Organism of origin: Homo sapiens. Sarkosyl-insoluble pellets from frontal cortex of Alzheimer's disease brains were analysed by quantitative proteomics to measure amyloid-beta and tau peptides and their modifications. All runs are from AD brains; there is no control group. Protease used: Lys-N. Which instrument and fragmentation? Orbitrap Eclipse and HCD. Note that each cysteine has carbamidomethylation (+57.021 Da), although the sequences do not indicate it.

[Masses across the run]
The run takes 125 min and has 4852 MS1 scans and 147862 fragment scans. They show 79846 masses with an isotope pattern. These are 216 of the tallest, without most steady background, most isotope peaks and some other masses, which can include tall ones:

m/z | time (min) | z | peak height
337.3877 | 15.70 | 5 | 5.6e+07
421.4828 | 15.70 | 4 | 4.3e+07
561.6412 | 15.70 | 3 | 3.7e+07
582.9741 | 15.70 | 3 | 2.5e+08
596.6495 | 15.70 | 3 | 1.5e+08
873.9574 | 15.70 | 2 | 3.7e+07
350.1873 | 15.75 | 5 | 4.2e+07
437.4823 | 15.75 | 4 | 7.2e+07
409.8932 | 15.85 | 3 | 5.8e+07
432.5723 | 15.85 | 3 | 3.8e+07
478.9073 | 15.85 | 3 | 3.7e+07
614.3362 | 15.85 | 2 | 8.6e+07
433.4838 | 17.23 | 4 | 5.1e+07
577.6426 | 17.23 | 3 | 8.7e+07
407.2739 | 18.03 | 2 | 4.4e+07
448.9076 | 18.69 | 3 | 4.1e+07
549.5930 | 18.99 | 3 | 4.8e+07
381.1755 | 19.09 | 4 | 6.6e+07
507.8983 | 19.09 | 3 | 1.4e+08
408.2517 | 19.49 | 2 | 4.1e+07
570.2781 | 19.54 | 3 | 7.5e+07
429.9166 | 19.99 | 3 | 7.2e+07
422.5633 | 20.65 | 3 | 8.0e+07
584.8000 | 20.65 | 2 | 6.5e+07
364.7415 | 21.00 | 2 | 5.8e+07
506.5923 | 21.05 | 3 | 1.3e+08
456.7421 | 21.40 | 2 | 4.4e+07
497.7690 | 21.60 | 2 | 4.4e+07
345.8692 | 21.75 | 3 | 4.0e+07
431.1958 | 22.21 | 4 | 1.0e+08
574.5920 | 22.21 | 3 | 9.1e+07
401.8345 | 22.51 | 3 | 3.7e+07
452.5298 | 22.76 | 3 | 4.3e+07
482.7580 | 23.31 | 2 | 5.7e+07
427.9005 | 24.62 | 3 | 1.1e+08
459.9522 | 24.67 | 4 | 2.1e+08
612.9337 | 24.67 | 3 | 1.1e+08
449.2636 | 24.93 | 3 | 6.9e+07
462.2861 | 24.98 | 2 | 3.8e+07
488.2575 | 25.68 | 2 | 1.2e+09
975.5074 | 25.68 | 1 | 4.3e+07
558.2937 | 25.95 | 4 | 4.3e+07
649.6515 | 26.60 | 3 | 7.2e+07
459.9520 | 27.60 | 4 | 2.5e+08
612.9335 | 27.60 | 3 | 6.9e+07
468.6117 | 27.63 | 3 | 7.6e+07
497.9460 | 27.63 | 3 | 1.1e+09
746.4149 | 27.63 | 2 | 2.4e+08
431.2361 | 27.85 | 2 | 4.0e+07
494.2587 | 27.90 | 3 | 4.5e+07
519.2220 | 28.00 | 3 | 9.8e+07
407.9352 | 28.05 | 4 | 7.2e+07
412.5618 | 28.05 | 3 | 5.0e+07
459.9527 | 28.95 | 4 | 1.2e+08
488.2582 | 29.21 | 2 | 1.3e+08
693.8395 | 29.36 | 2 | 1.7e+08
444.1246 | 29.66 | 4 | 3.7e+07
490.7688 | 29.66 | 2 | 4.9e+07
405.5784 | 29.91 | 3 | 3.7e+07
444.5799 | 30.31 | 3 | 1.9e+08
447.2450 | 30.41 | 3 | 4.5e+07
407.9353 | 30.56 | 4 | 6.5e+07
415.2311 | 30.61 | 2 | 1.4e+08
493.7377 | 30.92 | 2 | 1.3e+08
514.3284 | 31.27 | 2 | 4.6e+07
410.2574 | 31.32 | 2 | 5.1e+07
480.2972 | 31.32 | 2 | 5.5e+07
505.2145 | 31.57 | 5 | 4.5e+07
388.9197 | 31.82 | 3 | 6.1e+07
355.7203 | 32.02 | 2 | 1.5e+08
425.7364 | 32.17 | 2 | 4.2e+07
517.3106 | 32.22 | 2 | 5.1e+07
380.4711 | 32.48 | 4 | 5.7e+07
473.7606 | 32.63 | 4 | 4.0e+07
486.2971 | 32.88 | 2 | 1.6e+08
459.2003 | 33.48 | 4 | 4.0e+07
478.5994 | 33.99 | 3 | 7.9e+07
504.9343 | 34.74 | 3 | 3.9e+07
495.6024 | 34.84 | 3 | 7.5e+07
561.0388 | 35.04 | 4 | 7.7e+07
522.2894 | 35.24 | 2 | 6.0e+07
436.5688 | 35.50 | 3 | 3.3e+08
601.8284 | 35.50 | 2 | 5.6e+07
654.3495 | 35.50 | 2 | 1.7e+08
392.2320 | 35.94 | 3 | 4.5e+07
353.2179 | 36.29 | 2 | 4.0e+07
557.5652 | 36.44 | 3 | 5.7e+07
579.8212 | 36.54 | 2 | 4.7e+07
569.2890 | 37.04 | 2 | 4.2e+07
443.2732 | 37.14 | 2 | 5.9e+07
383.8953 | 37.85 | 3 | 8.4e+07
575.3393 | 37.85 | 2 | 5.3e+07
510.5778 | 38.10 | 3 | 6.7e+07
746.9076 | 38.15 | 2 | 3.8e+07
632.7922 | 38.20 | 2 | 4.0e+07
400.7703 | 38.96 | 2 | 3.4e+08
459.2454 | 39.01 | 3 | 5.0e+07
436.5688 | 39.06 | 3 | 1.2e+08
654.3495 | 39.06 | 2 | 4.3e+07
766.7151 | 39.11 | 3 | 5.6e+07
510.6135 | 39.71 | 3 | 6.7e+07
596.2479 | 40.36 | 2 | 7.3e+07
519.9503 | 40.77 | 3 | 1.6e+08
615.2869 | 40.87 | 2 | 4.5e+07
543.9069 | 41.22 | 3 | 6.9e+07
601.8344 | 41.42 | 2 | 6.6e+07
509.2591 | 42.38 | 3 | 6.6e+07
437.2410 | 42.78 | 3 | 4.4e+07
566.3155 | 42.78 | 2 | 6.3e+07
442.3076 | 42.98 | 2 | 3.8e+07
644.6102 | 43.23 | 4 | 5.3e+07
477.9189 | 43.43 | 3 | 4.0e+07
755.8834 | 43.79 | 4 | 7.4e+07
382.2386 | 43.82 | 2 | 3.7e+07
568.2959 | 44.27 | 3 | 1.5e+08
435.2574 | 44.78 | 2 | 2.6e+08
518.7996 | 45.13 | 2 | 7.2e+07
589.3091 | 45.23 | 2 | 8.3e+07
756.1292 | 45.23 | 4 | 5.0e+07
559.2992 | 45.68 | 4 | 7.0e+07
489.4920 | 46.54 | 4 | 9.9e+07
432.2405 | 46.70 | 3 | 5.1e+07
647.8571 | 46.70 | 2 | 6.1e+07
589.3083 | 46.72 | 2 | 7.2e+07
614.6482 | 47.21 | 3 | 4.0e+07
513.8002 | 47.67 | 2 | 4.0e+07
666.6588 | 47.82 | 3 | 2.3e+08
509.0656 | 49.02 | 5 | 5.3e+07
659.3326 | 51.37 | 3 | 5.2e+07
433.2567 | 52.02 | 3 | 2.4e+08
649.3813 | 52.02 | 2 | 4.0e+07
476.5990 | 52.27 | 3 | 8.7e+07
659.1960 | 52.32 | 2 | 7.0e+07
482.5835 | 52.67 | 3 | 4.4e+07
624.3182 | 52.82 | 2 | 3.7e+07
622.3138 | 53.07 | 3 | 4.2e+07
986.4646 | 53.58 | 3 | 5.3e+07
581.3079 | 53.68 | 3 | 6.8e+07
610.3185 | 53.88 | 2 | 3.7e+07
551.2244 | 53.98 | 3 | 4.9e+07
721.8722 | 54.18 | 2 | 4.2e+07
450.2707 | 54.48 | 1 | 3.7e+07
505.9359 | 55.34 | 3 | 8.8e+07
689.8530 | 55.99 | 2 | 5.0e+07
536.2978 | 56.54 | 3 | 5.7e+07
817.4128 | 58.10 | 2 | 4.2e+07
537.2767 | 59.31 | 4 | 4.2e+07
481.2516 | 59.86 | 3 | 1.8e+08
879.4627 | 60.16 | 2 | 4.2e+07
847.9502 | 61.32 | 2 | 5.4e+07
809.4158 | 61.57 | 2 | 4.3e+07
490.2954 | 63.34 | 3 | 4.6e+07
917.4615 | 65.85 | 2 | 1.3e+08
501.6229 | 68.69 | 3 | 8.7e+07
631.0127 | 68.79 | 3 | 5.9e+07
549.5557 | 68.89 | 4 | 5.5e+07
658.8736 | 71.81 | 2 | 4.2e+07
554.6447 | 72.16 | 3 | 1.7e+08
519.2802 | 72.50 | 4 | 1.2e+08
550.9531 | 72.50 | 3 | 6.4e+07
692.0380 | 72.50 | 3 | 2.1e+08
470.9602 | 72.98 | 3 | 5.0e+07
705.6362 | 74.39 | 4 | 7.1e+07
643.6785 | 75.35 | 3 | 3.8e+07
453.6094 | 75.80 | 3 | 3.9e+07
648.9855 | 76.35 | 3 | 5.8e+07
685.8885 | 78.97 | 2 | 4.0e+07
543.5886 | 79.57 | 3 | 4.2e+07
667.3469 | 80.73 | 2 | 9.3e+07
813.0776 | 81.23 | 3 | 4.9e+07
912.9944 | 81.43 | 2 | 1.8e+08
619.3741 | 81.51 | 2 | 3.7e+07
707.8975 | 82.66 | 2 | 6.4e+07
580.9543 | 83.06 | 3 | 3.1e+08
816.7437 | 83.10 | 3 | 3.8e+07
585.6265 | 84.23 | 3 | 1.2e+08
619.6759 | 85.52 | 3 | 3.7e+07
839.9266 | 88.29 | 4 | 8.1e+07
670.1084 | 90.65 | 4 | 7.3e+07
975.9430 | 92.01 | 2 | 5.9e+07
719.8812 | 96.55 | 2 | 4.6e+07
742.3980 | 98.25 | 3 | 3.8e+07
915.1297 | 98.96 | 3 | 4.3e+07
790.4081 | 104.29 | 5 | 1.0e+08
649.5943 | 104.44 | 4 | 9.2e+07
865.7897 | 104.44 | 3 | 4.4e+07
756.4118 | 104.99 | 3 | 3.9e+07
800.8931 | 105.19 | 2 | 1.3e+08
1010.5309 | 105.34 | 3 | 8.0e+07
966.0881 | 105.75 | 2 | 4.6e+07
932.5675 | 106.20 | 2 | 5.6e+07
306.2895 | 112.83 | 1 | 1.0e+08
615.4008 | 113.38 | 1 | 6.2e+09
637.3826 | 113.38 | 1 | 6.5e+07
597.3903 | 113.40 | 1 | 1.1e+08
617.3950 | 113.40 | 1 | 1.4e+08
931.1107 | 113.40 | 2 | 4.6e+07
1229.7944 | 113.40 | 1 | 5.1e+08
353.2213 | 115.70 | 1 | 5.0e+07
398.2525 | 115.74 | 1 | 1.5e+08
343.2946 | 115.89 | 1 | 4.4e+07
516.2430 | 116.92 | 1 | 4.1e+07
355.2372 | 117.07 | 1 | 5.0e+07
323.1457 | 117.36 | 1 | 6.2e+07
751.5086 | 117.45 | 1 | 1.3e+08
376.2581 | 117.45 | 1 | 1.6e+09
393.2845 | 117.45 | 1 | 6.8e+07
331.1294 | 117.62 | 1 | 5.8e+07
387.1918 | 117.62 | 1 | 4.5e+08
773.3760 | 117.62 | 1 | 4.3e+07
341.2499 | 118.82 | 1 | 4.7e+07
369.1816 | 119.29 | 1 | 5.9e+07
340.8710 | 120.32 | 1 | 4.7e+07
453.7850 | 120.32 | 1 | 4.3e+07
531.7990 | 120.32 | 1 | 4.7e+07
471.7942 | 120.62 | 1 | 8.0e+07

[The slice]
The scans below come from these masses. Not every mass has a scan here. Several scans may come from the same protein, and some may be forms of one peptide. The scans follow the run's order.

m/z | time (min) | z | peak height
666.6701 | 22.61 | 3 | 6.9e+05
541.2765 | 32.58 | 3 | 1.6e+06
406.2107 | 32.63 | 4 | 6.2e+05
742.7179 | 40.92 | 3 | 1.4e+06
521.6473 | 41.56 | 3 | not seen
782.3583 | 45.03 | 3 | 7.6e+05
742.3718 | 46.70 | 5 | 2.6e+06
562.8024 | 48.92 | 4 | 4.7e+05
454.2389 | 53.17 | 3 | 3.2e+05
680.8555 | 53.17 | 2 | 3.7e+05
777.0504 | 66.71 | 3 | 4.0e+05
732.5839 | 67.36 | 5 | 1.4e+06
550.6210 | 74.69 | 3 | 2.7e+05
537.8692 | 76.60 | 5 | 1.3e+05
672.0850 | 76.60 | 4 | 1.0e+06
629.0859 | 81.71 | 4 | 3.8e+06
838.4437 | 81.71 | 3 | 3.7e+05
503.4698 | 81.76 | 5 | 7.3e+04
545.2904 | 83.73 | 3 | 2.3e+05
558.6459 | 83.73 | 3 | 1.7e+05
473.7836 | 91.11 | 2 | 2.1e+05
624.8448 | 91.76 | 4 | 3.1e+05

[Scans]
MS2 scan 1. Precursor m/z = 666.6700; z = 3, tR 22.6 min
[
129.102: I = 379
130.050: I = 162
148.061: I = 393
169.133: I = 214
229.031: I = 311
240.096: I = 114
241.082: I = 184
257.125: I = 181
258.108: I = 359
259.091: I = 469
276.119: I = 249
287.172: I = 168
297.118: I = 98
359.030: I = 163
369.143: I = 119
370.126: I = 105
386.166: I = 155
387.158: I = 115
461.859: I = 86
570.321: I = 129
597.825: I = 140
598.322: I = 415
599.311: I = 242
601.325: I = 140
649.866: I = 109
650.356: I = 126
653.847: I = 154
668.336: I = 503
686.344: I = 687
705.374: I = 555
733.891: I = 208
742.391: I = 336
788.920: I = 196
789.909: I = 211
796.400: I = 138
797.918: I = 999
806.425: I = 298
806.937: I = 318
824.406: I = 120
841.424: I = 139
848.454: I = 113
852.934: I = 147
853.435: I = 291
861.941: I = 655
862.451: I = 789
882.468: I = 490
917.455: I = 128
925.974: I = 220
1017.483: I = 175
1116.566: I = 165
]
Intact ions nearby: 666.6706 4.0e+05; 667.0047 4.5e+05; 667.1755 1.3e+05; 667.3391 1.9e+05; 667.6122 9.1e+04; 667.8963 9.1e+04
Candidate peptides:
1. KGTPSQSPVVGRSQGQQQE	very high, 99%
From: Arf-GAP domain and FG repeat-containing protein 1 (AGFG1, P52594)
Fragment annotation:
- y1, 148.06
- y2, 276.12
- y9, 1017.48
- b3, 287.17
- b6, 599.31
- b7, 686.34
- b9, 882.47
- b12 2+, 597.83
- b14 2+, 705.37
- b15 2+, 733.89
- b16 2+, 797.92
- b17 2+, 861.94
- b18 2+, 925.97
- y1-H2O, 130.05
- y2-H2O, 258.11
- y2-NH3, 259.09
- y3-H2O, 386.17
- y3-NH3, 387.16
- b7-H2O, 668.34
- b16-H2O 2+, 788.92
- b17-H2O 2+, 852.93
- b17-NH3 2+, 853.44
- b18-NH3 2+, 917.46
- int QQ, 257.13

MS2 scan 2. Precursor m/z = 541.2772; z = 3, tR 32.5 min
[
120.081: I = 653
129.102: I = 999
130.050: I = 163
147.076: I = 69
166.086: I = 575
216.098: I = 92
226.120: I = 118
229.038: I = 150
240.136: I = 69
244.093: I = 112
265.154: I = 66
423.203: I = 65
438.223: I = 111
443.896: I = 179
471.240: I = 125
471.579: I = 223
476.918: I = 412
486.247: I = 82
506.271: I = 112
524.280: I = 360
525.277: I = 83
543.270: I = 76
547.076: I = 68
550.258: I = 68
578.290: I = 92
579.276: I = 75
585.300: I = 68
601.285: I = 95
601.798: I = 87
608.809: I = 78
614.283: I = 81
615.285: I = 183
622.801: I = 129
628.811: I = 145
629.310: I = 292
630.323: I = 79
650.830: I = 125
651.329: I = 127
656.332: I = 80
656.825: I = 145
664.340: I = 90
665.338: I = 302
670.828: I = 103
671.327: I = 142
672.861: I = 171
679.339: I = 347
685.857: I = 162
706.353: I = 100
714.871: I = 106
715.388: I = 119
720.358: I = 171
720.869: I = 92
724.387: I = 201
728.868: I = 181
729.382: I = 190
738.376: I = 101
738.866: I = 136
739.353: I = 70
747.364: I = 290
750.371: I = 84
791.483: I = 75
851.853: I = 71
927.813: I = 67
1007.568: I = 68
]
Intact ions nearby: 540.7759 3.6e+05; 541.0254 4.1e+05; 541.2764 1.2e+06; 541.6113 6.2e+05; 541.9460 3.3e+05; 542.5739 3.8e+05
Candidate peptides:
1. KNENESEKRELVF	very high, 99%
From: Eukaryotic translation initiation factor 1A, Y-chromosomal (EIF1AY, O14602) (or a close relative)
Fragment annotation:
- y1, 166.09
- y2, 265.15
- y6, 791.48
- y8, 1007.57
- y12 2+, 747.36
- b5, 615.29
- b10 2+, 622.80
- b11 2+, 679.34
- b12 2+, 728.87
- y12-NH3 2+, 738.87
- b2-NH3, 226.12
- b10-NH3 2+, 614.28
- b11-NH3 2+, 670.83
- b12-NH3 2+, 720.36
- immonium F, 120.08
- b11-NH3 2+ isotope, 671.33

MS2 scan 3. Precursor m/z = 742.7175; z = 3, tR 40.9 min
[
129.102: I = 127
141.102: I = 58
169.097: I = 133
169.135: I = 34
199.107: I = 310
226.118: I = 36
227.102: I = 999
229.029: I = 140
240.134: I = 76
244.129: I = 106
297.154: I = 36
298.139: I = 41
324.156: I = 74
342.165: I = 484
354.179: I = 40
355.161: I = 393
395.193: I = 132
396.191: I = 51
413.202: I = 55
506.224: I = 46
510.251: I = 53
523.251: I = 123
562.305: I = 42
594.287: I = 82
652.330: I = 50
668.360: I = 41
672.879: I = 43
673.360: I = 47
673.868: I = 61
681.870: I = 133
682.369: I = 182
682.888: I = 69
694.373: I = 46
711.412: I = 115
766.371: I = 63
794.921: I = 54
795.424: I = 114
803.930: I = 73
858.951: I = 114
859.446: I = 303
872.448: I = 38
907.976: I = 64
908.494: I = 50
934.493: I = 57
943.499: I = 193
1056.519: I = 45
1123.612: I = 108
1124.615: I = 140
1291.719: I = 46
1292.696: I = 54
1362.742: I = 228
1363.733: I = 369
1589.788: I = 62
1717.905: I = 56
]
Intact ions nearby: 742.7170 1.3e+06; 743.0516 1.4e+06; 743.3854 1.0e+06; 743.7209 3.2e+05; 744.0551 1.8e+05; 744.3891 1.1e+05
Candidate peptides:
1. KTKPQQPVSEPAAPEQPAPEP	high, 90%
From: Rabphilin-3A (RPH3A, Q9Y2J0)
Fragment annotation:
- y3, 342.17
- y4, 413.20
- y5, 510.25
- b6, 711.41
- b10, 1123.61
- b10 2+, 562.31
- b12, 1291.72
- b13, 1362.74
- b13 2+, 681.87
- b15 2+, 794.92
- b16 2+, 858.95
- y2-H2O, 227.10
- y3-H2O, 324.16
- y4-H2O, 395.19
- b13-H2O 2+, 672.88
- b13-NH3 2+, 673.36
- b18-NH3 2+, 934.49
- int PA-CO, 141.10
- int PA, 169.10
- int PQ, 226.12
- int PAA, 240.13
- int QPA, 297.15
- int EPA, 298.14
- int PQQ, 354.18
- int PEQ, 355.16
- int PEQPA, 523.25
- int PAAPEQ, 594.29
- b13 2+ isotope, 682.37
- b10 isotope, 1124.62
- b13 isotope, 1363.73

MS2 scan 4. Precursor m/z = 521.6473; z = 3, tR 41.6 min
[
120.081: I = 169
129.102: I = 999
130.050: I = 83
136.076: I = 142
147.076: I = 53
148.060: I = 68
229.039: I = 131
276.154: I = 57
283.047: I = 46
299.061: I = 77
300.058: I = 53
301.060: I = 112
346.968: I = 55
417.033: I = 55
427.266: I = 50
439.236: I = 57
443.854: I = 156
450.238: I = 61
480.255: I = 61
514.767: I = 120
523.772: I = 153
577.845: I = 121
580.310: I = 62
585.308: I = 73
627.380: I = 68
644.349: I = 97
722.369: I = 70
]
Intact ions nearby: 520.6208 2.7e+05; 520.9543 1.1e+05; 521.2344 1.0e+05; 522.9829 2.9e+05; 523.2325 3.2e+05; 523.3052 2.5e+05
Candidate peptides:
1. KKISRLDAELVKY	moderate, 75%
2. KISRLDAELVKYK	very low, 10%
From: Charged multivesicular body protein 5 (CHMP5, Q9NZZ3), if the peptide is right
Fragment annotation for the leading candidate:
- b2 2+, 129.10
- b10 2+, 577.85
- b11 2+, 627.38
- y2-NH3 2+, 147.08
- immonium Y, 136.08

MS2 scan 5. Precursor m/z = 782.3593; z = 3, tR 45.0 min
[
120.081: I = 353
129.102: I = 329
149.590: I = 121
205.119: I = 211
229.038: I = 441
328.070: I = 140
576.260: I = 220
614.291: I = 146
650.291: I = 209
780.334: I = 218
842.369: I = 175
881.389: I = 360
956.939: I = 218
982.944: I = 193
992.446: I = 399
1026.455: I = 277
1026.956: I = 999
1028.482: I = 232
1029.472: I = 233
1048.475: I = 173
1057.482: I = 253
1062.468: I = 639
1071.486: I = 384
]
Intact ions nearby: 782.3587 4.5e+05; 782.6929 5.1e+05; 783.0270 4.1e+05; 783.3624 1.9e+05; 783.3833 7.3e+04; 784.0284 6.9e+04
Candidate peptides:
1. KSSSADFGTFNTSQSHQTASAVS	low, 60%
2. anything else	low, 40%
From: Arf-GAP domain and FG repeat-containing protein 1 (AGFG1, P52594), if the peptide is right
Fragment annotation:
- y2, 205.12
- b6, 576.26
- b9, 881.39
- b10, 1028.48
- y13-H2O 2+, 650.29
- b19-H2O 2+, 982.94
- b20-H2O 2+, 1026.46
- b20-NH3 2+, 1026.96
- b21-NH3 2+, 1062.47
- immonium F, 120.08

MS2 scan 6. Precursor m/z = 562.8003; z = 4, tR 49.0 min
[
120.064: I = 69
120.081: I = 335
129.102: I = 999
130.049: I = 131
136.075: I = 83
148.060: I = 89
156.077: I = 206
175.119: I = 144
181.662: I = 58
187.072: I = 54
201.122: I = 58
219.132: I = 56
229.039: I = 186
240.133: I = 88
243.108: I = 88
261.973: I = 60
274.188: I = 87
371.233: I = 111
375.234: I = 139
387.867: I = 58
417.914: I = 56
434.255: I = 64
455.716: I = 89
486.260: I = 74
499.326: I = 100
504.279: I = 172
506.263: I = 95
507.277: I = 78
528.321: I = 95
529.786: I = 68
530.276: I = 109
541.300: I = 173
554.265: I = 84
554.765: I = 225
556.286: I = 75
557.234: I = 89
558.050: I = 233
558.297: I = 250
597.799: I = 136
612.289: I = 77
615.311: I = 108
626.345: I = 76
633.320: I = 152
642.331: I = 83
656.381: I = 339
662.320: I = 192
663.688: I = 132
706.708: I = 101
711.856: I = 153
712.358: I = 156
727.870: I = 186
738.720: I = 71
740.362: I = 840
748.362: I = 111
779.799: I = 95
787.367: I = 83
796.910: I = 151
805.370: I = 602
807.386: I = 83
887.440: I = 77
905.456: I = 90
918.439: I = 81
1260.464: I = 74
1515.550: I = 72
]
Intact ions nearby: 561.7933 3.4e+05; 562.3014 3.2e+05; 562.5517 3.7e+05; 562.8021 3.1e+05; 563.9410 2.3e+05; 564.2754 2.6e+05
Candidate peptides:
1. KELKPTKPMQFLGDEETVR as its M+2 isotope	high, 85%
2. KELKPTKPMQ[Deamidated]FLGDEETVR as its M+1 isotope	very low, 10%
From: Phosphoglycerate mutase 2 (PGAM2, P15259)
Fragment annotation for the leading candidate:
- y1, 175.12
- y2, 274.19
- y3, 375.23
- y4, 504.28
- y5, 633.32
- y7, 805.37
- y17 3+, 663.69
- y18 3+, 706.71
- y18 4+, 530.28
- b3, 371.23
- b4, 499.33
- y4-H2O, 486.26
- y5-H2O, 615.31
- y7-H2O, 787.37
- b2-H2O, 240.13
- parent-NH3 4+, 558.05
- immonium F, 120.08
- parent-NH3 4+ isotope, 558.30

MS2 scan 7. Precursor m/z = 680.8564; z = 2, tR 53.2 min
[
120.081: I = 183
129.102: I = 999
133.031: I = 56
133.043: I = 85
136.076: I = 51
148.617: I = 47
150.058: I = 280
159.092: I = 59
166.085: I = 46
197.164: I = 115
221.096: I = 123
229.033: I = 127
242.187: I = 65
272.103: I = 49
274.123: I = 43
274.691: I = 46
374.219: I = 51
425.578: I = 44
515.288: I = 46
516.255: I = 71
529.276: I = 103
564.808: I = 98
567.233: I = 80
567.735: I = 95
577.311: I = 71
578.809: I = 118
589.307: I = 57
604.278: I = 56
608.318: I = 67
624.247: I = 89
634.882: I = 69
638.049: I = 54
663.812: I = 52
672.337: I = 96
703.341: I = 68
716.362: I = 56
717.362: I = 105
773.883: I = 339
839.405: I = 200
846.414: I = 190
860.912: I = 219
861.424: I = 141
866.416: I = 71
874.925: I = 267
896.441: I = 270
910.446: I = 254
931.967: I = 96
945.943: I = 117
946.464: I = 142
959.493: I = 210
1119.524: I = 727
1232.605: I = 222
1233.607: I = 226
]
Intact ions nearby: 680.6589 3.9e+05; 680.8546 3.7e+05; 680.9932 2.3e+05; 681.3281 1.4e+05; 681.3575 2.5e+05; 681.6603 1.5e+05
Candidate peptides:
1. KICIEQREVW	very high, 99%
From: Rabphilin-3A (RPH3A, Q9Y2J0)
Fragment annotation:
- y4, 589.31
- y5, 717.36
- y6, 846.41
- y7, 959.49
- y8, 1119.52
- y9, 1232.61
- b2, 242.19
- b8 2+, 529.28
- b9 2+, 578.81
- a3, 374.22
- parent-NH3 2+, 672.34
- immonium C(cam), 133.04
- immonium W, 159.09
- y9 isotope, 1233.61

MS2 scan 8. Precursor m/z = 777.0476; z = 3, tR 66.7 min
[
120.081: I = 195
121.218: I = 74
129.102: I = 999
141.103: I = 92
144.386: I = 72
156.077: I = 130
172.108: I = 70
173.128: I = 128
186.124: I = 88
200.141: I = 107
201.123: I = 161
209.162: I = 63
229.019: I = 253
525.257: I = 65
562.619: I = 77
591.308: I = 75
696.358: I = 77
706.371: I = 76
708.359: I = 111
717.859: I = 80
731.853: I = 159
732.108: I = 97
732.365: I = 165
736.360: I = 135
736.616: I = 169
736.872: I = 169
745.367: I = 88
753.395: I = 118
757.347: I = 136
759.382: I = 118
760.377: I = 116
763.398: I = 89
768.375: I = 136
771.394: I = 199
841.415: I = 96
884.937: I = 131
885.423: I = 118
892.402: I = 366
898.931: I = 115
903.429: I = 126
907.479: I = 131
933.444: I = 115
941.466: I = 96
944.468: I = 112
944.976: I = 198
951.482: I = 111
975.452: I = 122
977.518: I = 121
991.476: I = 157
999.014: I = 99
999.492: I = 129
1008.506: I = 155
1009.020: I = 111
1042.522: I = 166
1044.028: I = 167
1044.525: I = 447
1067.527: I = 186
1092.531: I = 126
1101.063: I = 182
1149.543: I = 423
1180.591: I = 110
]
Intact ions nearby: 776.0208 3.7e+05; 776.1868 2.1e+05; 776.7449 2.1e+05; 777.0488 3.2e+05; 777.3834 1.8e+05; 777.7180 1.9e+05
Candidate peptides:
1. KAPPPSLTDCIGTVDSRAESID	high, 90%
From: Charged multivesicular body protein 5 (CHMP5, Q9NZZ3)
Fragment annotation:
- y8, 892.40
- y9, 991.48
- y10, 1092.53
- y11, 1149.54
- b2, 200.14
- b9, 907.48
- b10, 1067.53
- b11, 1180.59
- b10-H2O 2+, 525.26
- b15-NH3 2+, 768.38

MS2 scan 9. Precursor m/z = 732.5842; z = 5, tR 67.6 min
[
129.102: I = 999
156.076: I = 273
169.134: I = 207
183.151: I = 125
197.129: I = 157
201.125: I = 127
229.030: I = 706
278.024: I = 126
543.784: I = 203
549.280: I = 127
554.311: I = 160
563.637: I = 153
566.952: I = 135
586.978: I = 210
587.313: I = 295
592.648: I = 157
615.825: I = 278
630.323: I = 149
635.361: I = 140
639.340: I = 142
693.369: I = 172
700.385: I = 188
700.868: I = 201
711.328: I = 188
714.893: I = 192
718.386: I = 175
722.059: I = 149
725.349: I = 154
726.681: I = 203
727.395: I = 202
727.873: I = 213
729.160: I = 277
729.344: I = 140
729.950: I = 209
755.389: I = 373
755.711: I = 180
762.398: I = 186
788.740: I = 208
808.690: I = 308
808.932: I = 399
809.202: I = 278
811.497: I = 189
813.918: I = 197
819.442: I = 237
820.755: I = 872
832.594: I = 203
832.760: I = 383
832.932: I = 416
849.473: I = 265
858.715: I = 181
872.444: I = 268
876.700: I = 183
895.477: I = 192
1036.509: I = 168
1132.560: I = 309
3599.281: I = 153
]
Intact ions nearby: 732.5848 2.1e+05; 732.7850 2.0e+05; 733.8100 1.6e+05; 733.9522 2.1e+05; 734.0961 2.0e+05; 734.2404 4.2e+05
Candidate peptides: no confident match

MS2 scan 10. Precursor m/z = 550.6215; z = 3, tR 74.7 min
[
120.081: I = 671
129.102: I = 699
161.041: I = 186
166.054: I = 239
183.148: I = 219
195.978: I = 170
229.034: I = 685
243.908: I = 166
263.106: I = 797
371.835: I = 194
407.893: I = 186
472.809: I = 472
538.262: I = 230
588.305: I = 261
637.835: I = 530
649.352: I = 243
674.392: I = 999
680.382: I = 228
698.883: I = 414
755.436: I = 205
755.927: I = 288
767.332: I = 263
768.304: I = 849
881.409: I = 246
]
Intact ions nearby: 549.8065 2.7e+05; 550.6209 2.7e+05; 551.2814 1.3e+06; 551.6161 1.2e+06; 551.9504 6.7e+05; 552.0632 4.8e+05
Candidate peptides:
1. KNFNICLERVIPM[Oxidation]	high, 90%
From: Rabphilin-3A (RPH3A, Q9Y2J0)
Fragment annotation:
- y1, 166.05
- y2, 263.11
- b9 2+, 588.31
- b10 2+, 637.84
- immonium F, 120.08

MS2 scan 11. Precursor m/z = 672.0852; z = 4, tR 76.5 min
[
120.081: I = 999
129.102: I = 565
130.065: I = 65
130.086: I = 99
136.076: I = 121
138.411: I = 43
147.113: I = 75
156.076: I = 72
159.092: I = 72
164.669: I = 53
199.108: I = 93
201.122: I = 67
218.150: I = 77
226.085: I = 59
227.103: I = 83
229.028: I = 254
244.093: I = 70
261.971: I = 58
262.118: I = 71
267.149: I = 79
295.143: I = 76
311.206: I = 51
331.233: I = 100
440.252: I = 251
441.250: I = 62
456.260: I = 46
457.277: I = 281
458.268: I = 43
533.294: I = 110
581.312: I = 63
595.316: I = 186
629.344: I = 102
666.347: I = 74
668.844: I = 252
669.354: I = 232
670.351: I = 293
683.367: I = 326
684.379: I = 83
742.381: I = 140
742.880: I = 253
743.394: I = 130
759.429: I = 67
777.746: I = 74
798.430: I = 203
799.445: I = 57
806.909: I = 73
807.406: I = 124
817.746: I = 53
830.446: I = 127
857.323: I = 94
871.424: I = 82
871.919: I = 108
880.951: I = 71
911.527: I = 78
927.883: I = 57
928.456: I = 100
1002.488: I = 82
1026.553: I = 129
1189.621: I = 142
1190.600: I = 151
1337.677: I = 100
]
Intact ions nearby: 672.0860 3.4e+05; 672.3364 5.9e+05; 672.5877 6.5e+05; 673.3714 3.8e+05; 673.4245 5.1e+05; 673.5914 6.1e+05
Candidate peptides:
1. KTLNPEFNEEFFYDIKHSDLAK	very high, 99%
From: Rabphilin-3A (RPH3A, Q9Y2J0)
Fragment annotation:
- y1, 147.11
- y2, 218.15
- y3, 331.23
- y5, 533.29
- y5 2+, 267.15
- y6, 670.35
- y8, 911.53
- y8 2+, 456.26
- y9, 1026.55
- y10, 1189.62
- y10 2+, 595.32
- y11 2+, 668.84
- y12 2+, 742.38
- y13 2+, 806.91
- y14 2+, 871.42
- y15 2+, 928.46
- b4, 457.28
- b6, 683.37
- b7, 830.45
- y1-H2O, 129.10
- y1-NH3, 130.09
- y2-NH3, 201.12
- b4-NH3, 440.25
- b6-NH3, 666.35
- int PE-CO, 199.11
- int PE, 227.10
- int NE, 244.09
- int FN, 262.12
- int FF, 295.14
- immonium F, 120.08
- immonium Y, 136.08
- y12 2+ isotope, 742.88
- y13 2+ isotope, 807.41
- y14 2+ isotope, 871.92

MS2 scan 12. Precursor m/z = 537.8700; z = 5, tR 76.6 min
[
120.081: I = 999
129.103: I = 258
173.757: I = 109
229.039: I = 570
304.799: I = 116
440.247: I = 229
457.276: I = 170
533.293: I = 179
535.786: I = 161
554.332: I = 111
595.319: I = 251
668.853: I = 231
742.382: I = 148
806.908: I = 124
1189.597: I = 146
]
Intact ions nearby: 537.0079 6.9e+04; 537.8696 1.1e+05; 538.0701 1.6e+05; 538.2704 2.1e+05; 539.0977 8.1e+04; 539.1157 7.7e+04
Same neutral mass as scan 11, at another charge and at about the same time. The peaks in common include that scan's b4, y5, y10 2+, y11 2+, y12 2+ and y13 2+.
Candidate peptides:
1. KTLNPEFNEEFFYDIKHSDLAK	high, 90%
From: Rabphilin-3A (RPH3A, Q9Y2J0)
Fragment annotation:
- y5, 533.29
- y10 2+, 595.32
- y11 2+, 668.85
- y12 2+, 742.38
- y13 2+, 806.91
- b4, 457.28
- b5, 554.33
- y1-H2O, 129.10
- b4-NH3, 440.25
- immonium F, 120.08

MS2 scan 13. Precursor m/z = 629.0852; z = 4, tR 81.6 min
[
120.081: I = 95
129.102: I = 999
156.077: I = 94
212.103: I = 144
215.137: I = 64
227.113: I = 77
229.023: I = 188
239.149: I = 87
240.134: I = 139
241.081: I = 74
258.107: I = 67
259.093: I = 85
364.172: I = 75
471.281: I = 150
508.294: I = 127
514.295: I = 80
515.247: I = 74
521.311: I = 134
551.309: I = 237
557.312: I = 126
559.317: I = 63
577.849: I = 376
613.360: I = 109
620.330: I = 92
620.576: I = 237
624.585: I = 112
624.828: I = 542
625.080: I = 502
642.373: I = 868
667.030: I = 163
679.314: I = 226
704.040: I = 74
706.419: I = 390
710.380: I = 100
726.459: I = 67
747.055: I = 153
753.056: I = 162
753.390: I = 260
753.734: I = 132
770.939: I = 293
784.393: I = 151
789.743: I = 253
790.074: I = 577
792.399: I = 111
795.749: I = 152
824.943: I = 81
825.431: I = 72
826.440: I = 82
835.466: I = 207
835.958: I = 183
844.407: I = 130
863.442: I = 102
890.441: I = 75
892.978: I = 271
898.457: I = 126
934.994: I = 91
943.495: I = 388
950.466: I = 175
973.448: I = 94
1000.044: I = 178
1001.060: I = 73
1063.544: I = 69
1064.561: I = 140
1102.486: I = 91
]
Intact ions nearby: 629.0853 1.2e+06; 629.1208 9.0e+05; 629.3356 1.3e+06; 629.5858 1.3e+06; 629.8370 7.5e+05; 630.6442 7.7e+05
Candidate peptides:
1. KQEELTDEEKEIINRVIARAE	very high, 99%
From: Rabphilin-3A (RPH3A, Q9Y2J0)
Fragment annotation:
- y5, 559.32
- y9 2+, 521.31
- y10 2+, 577.85
- y11 2+, 642.37
- y12 2+, 706.42
- y12 3+, 471.28
- y13 2+, 770.94
- y13 3+, 514.30
- y14 2+, 835.47
- y14 3+, 557.31
- y15 2+, 892.98
- y16 2+, 943.50
- y17 2+, 1000.04
- y17 3+, 667.03
- y18 2+, 1064.56
- y19 3+, 753.06
- y20 3+, 795.75
- b4, 515.25
- b7, 844.41
- b8, 973.45
- b9, 1102.49
- y16-NH3 2+, 934.99
- b2-H2O, 239.15
- b2-NH3, 240.13
- b2-H2O 2+, 120.08
- b13-H2O 2+, 784.39
- parent-H2O 4+, 624.59
- parent-NH3 4+, 624.83
- int LT, 215.14
- int EE-H2O, 241.08
- int QE, 258.11
- int EE, 259.09
- parent-NH3 4+ isotope, 625.08
- y19 3+ isotope, 753.39
Apparently also in the isolation window: KKVADALTNAVAHVDDM[Oxidation]PNALSALSDLHAH [z=5] - y1 156.08, y2 227.11, y3 364.17, b6 613.36, y6 679.31, y7 792.40, y9 950.47, y10 1063.54

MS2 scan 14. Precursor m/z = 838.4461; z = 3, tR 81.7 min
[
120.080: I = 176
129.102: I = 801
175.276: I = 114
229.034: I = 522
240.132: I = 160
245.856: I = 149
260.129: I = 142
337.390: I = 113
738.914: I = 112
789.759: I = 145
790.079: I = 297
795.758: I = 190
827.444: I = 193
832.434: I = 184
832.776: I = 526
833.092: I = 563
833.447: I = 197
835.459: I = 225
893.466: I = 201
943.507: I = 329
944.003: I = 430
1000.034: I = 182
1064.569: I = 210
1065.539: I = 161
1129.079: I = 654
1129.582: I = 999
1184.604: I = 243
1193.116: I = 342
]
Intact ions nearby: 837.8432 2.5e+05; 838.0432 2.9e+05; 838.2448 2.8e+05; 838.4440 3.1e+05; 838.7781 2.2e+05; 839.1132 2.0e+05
Same neutral mass as scan 13, in a different charge state and at about the same time. Shared peaks include scan 13's y14 2+, y16 2+, y17 2+ and y18 2+.
Candidate peptides:
1. KQEELTDEEKEIINRVIARAE	high, 90%
From: Rabphilin-3A (RPH3A, Q9Y2J0)
Fragment annotation:
- y14 2+, 835.46
- y16 2+, 943.51
- y17 2+, 1000.03
- y18 2+, 1064.57
- y19 2+, 1129.08
- y20 2+, 1193.12
- y20-NH3 2+, 1184.60
- b2-NH3, 240.13
- b2-H2O 2+, 120.08
- parent-H2O 3+, 832.43
- parent-NH3 3+, 832.78
- y16 2+ isotope, 944.00
- y19 2+ isotope, 1129.58

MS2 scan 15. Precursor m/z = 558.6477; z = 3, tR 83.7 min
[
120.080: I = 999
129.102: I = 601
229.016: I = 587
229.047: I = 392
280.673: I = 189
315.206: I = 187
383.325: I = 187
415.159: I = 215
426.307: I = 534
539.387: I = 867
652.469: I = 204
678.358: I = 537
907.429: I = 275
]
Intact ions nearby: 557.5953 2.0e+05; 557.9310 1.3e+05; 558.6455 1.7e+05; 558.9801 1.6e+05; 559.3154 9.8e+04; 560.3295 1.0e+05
Candidate peptides:
1. KAILILDNDGDRLFA	high, 90%
From: Coatomer subunit zeta-1 (COPZ1, P61923)
Fragment annotation:
- y6, 678.36
- y8, 907.43
- b4, 426.31
- b5, 539.39
- b6, 652.47
- immonium F, 120.08

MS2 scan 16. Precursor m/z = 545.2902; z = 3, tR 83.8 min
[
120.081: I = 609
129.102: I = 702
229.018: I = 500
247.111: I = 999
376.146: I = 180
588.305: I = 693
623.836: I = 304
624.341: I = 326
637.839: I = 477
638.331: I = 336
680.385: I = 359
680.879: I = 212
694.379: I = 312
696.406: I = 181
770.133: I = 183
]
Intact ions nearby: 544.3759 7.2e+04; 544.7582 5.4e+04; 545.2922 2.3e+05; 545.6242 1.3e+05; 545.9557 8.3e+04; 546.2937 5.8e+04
Against scan 10, this peptide measures about 15.99 Da lighter. The peaks in common include that scan's b9 2+ and b10 2+. Moved by the same mass: that scan's y2 to 247.11.
Candidate peptides:
1. KNFNICLERVIPM	high, 90%
From: Rabphilin-3A (RPH3A, Q9Y2J0)
Fragment annotation:
- y2, 247.11
- b9 2+, 588.31
- b10 2+, 637.84
- b11 2+, 694.38
- immonium F, 120.08

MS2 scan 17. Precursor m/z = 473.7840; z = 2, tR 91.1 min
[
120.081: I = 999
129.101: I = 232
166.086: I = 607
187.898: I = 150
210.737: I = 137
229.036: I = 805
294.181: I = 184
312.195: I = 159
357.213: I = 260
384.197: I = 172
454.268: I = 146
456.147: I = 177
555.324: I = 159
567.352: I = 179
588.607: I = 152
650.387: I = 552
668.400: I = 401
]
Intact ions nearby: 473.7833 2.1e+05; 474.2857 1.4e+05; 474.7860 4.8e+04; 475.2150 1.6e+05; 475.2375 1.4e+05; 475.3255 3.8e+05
Candidate peptides:
1. KDLPLTLF	very high, 98%
From: Ribokinase (RBKS, Q9H477)
Fragment annotation:
- y1, 166.09
- b3, 357.21
- b4, 454.27
- b5, 567.35
- b6, 668.40
- b6-H2O, 650.39
- int PLT-H2O, 294.18
- int PLT, 312.20
- immonium F, 120.08

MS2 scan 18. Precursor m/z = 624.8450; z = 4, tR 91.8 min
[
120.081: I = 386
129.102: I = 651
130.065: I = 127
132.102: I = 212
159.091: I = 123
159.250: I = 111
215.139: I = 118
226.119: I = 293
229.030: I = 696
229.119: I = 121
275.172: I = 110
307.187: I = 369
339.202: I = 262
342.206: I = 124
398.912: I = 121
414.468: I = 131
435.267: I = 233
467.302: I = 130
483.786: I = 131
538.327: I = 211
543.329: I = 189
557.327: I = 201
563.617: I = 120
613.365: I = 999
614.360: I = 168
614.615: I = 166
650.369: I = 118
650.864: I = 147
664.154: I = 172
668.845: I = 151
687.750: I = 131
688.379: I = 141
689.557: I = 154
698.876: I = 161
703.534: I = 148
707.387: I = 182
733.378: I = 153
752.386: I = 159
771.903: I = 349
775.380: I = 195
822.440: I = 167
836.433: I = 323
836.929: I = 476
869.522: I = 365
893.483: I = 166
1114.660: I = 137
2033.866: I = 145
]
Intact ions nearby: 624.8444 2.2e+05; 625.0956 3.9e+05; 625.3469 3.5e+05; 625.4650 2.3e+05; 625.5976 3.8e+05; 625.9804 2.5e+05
Candidate peptides:
1. KDTIARALPFWNEEIVPQIKAG	high, 90%
From: Phosphoglycerate mutase 2 (PGAM2, P15259)
Fragment annotation:
- y3, 275.17
- y6, 613.37
- y6 2+, 307.19
- b8, 869.52
- b8 2+, 435.27
- b9 2+, 483.79
- b10 2+, 557.33
- b11 2+, 650.37
- b12 2+, 707.39
- b13 2+, 771.90
- b14 2+, 836.43
- b2-H2O, 226.12
- b12-NH3 2+, 698.88
- int TI, 215.14
- int PQI, 339.20
- int EIV, 342.21
- int PQIK, 467.30
- immonium F, 120.08
- immonium W, 159.09
- b11 2+ isotope, 650.86
- b14 2+ isotope, 836.93

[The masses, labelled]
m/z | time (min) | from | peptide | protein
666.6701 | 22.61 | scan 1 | KGTPSQSPVVGRSQGQQQE | AGFG1
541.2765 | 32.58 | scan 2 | KNENESEKRELVF | EIF1AY (or a close relative)
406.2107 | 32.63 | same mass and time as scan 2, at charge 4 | KNENESEKRELVF | EIF1AY (or a close relative)
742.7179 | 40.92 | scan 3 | KTKPQQPVSEPAAPEQPAPEP | RPH3A
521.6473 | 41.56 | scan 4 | KKISRLDAELVKY (uncertain) | CHMP5, if the peptide is right
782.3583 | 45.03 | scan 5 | KSSSADFGTFNTSQSHQTASAVS (uncertain) | AGFG1, if the peptide is right
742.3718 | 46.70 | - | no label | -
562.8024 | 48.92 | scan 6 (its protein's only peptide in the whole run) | KELKPTKPMQFLGDEETVR as its M+2 isotope | PGAM2 (rests on one peptide)
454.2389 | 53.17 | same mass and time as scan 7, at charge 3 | KICIEQREVW | RPH3A
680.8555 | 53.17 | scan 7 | KICIEQREVW | RPH3A
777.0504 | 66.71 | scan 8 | KAPPPSLTDCIGTVDSRAESID | CHMP5
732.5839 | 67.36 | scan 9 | no label | -
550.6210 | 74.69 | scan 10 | KNFNICLERVIPM[Oxidation] | RPH3A
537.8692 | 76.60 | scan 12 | KTLNPEFNEEFFYDIKHSDLAK | RPH3A
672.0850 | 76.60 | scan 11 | KTLNPEFNEEFFYDIKHSDLAK | RPH3A
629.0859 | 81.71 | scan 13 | KQEELTDEEKEIINRVIARAE | RPH3A
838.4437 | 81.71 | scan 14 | KQEELTDEEKEIINRVIARAE | RPH3A
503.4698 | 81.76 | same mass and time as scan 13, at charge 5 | KQEELTDEEKEIINRVIARAE | RPH3A
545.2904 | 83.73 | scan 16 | KNFNICLERVIPM | RPH3A
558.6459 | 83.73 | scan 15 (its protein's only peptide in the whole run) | KAILILDNDGDRLFA | COPZ1 (rests on one peptide)
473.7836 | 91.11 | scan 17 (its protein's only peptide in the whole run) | KDLPLTLF | RBKS (rests on one peptide)
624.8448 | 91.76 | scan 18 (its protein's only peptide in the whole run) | KDTIARALPFWNEEIVPQIKAG | PGAM2 (rests on one peptide)

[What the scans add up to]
- Scans 3, 7, 10, 11, 12, 13, 14 and 16: 5 peptides of Rabphilin-3A (RPH3A, Q9Y2J0). These scans cover residues 46-66, 141-150, 174-194, 510-522 and 611-632 of its 694 residues.
- Scans 6 and 18: 2 peptides of Phosphoglycerate mutase 2 (PGAM2, P15259). These scans cover residues 157-178 and 222-240 of its 253 residues.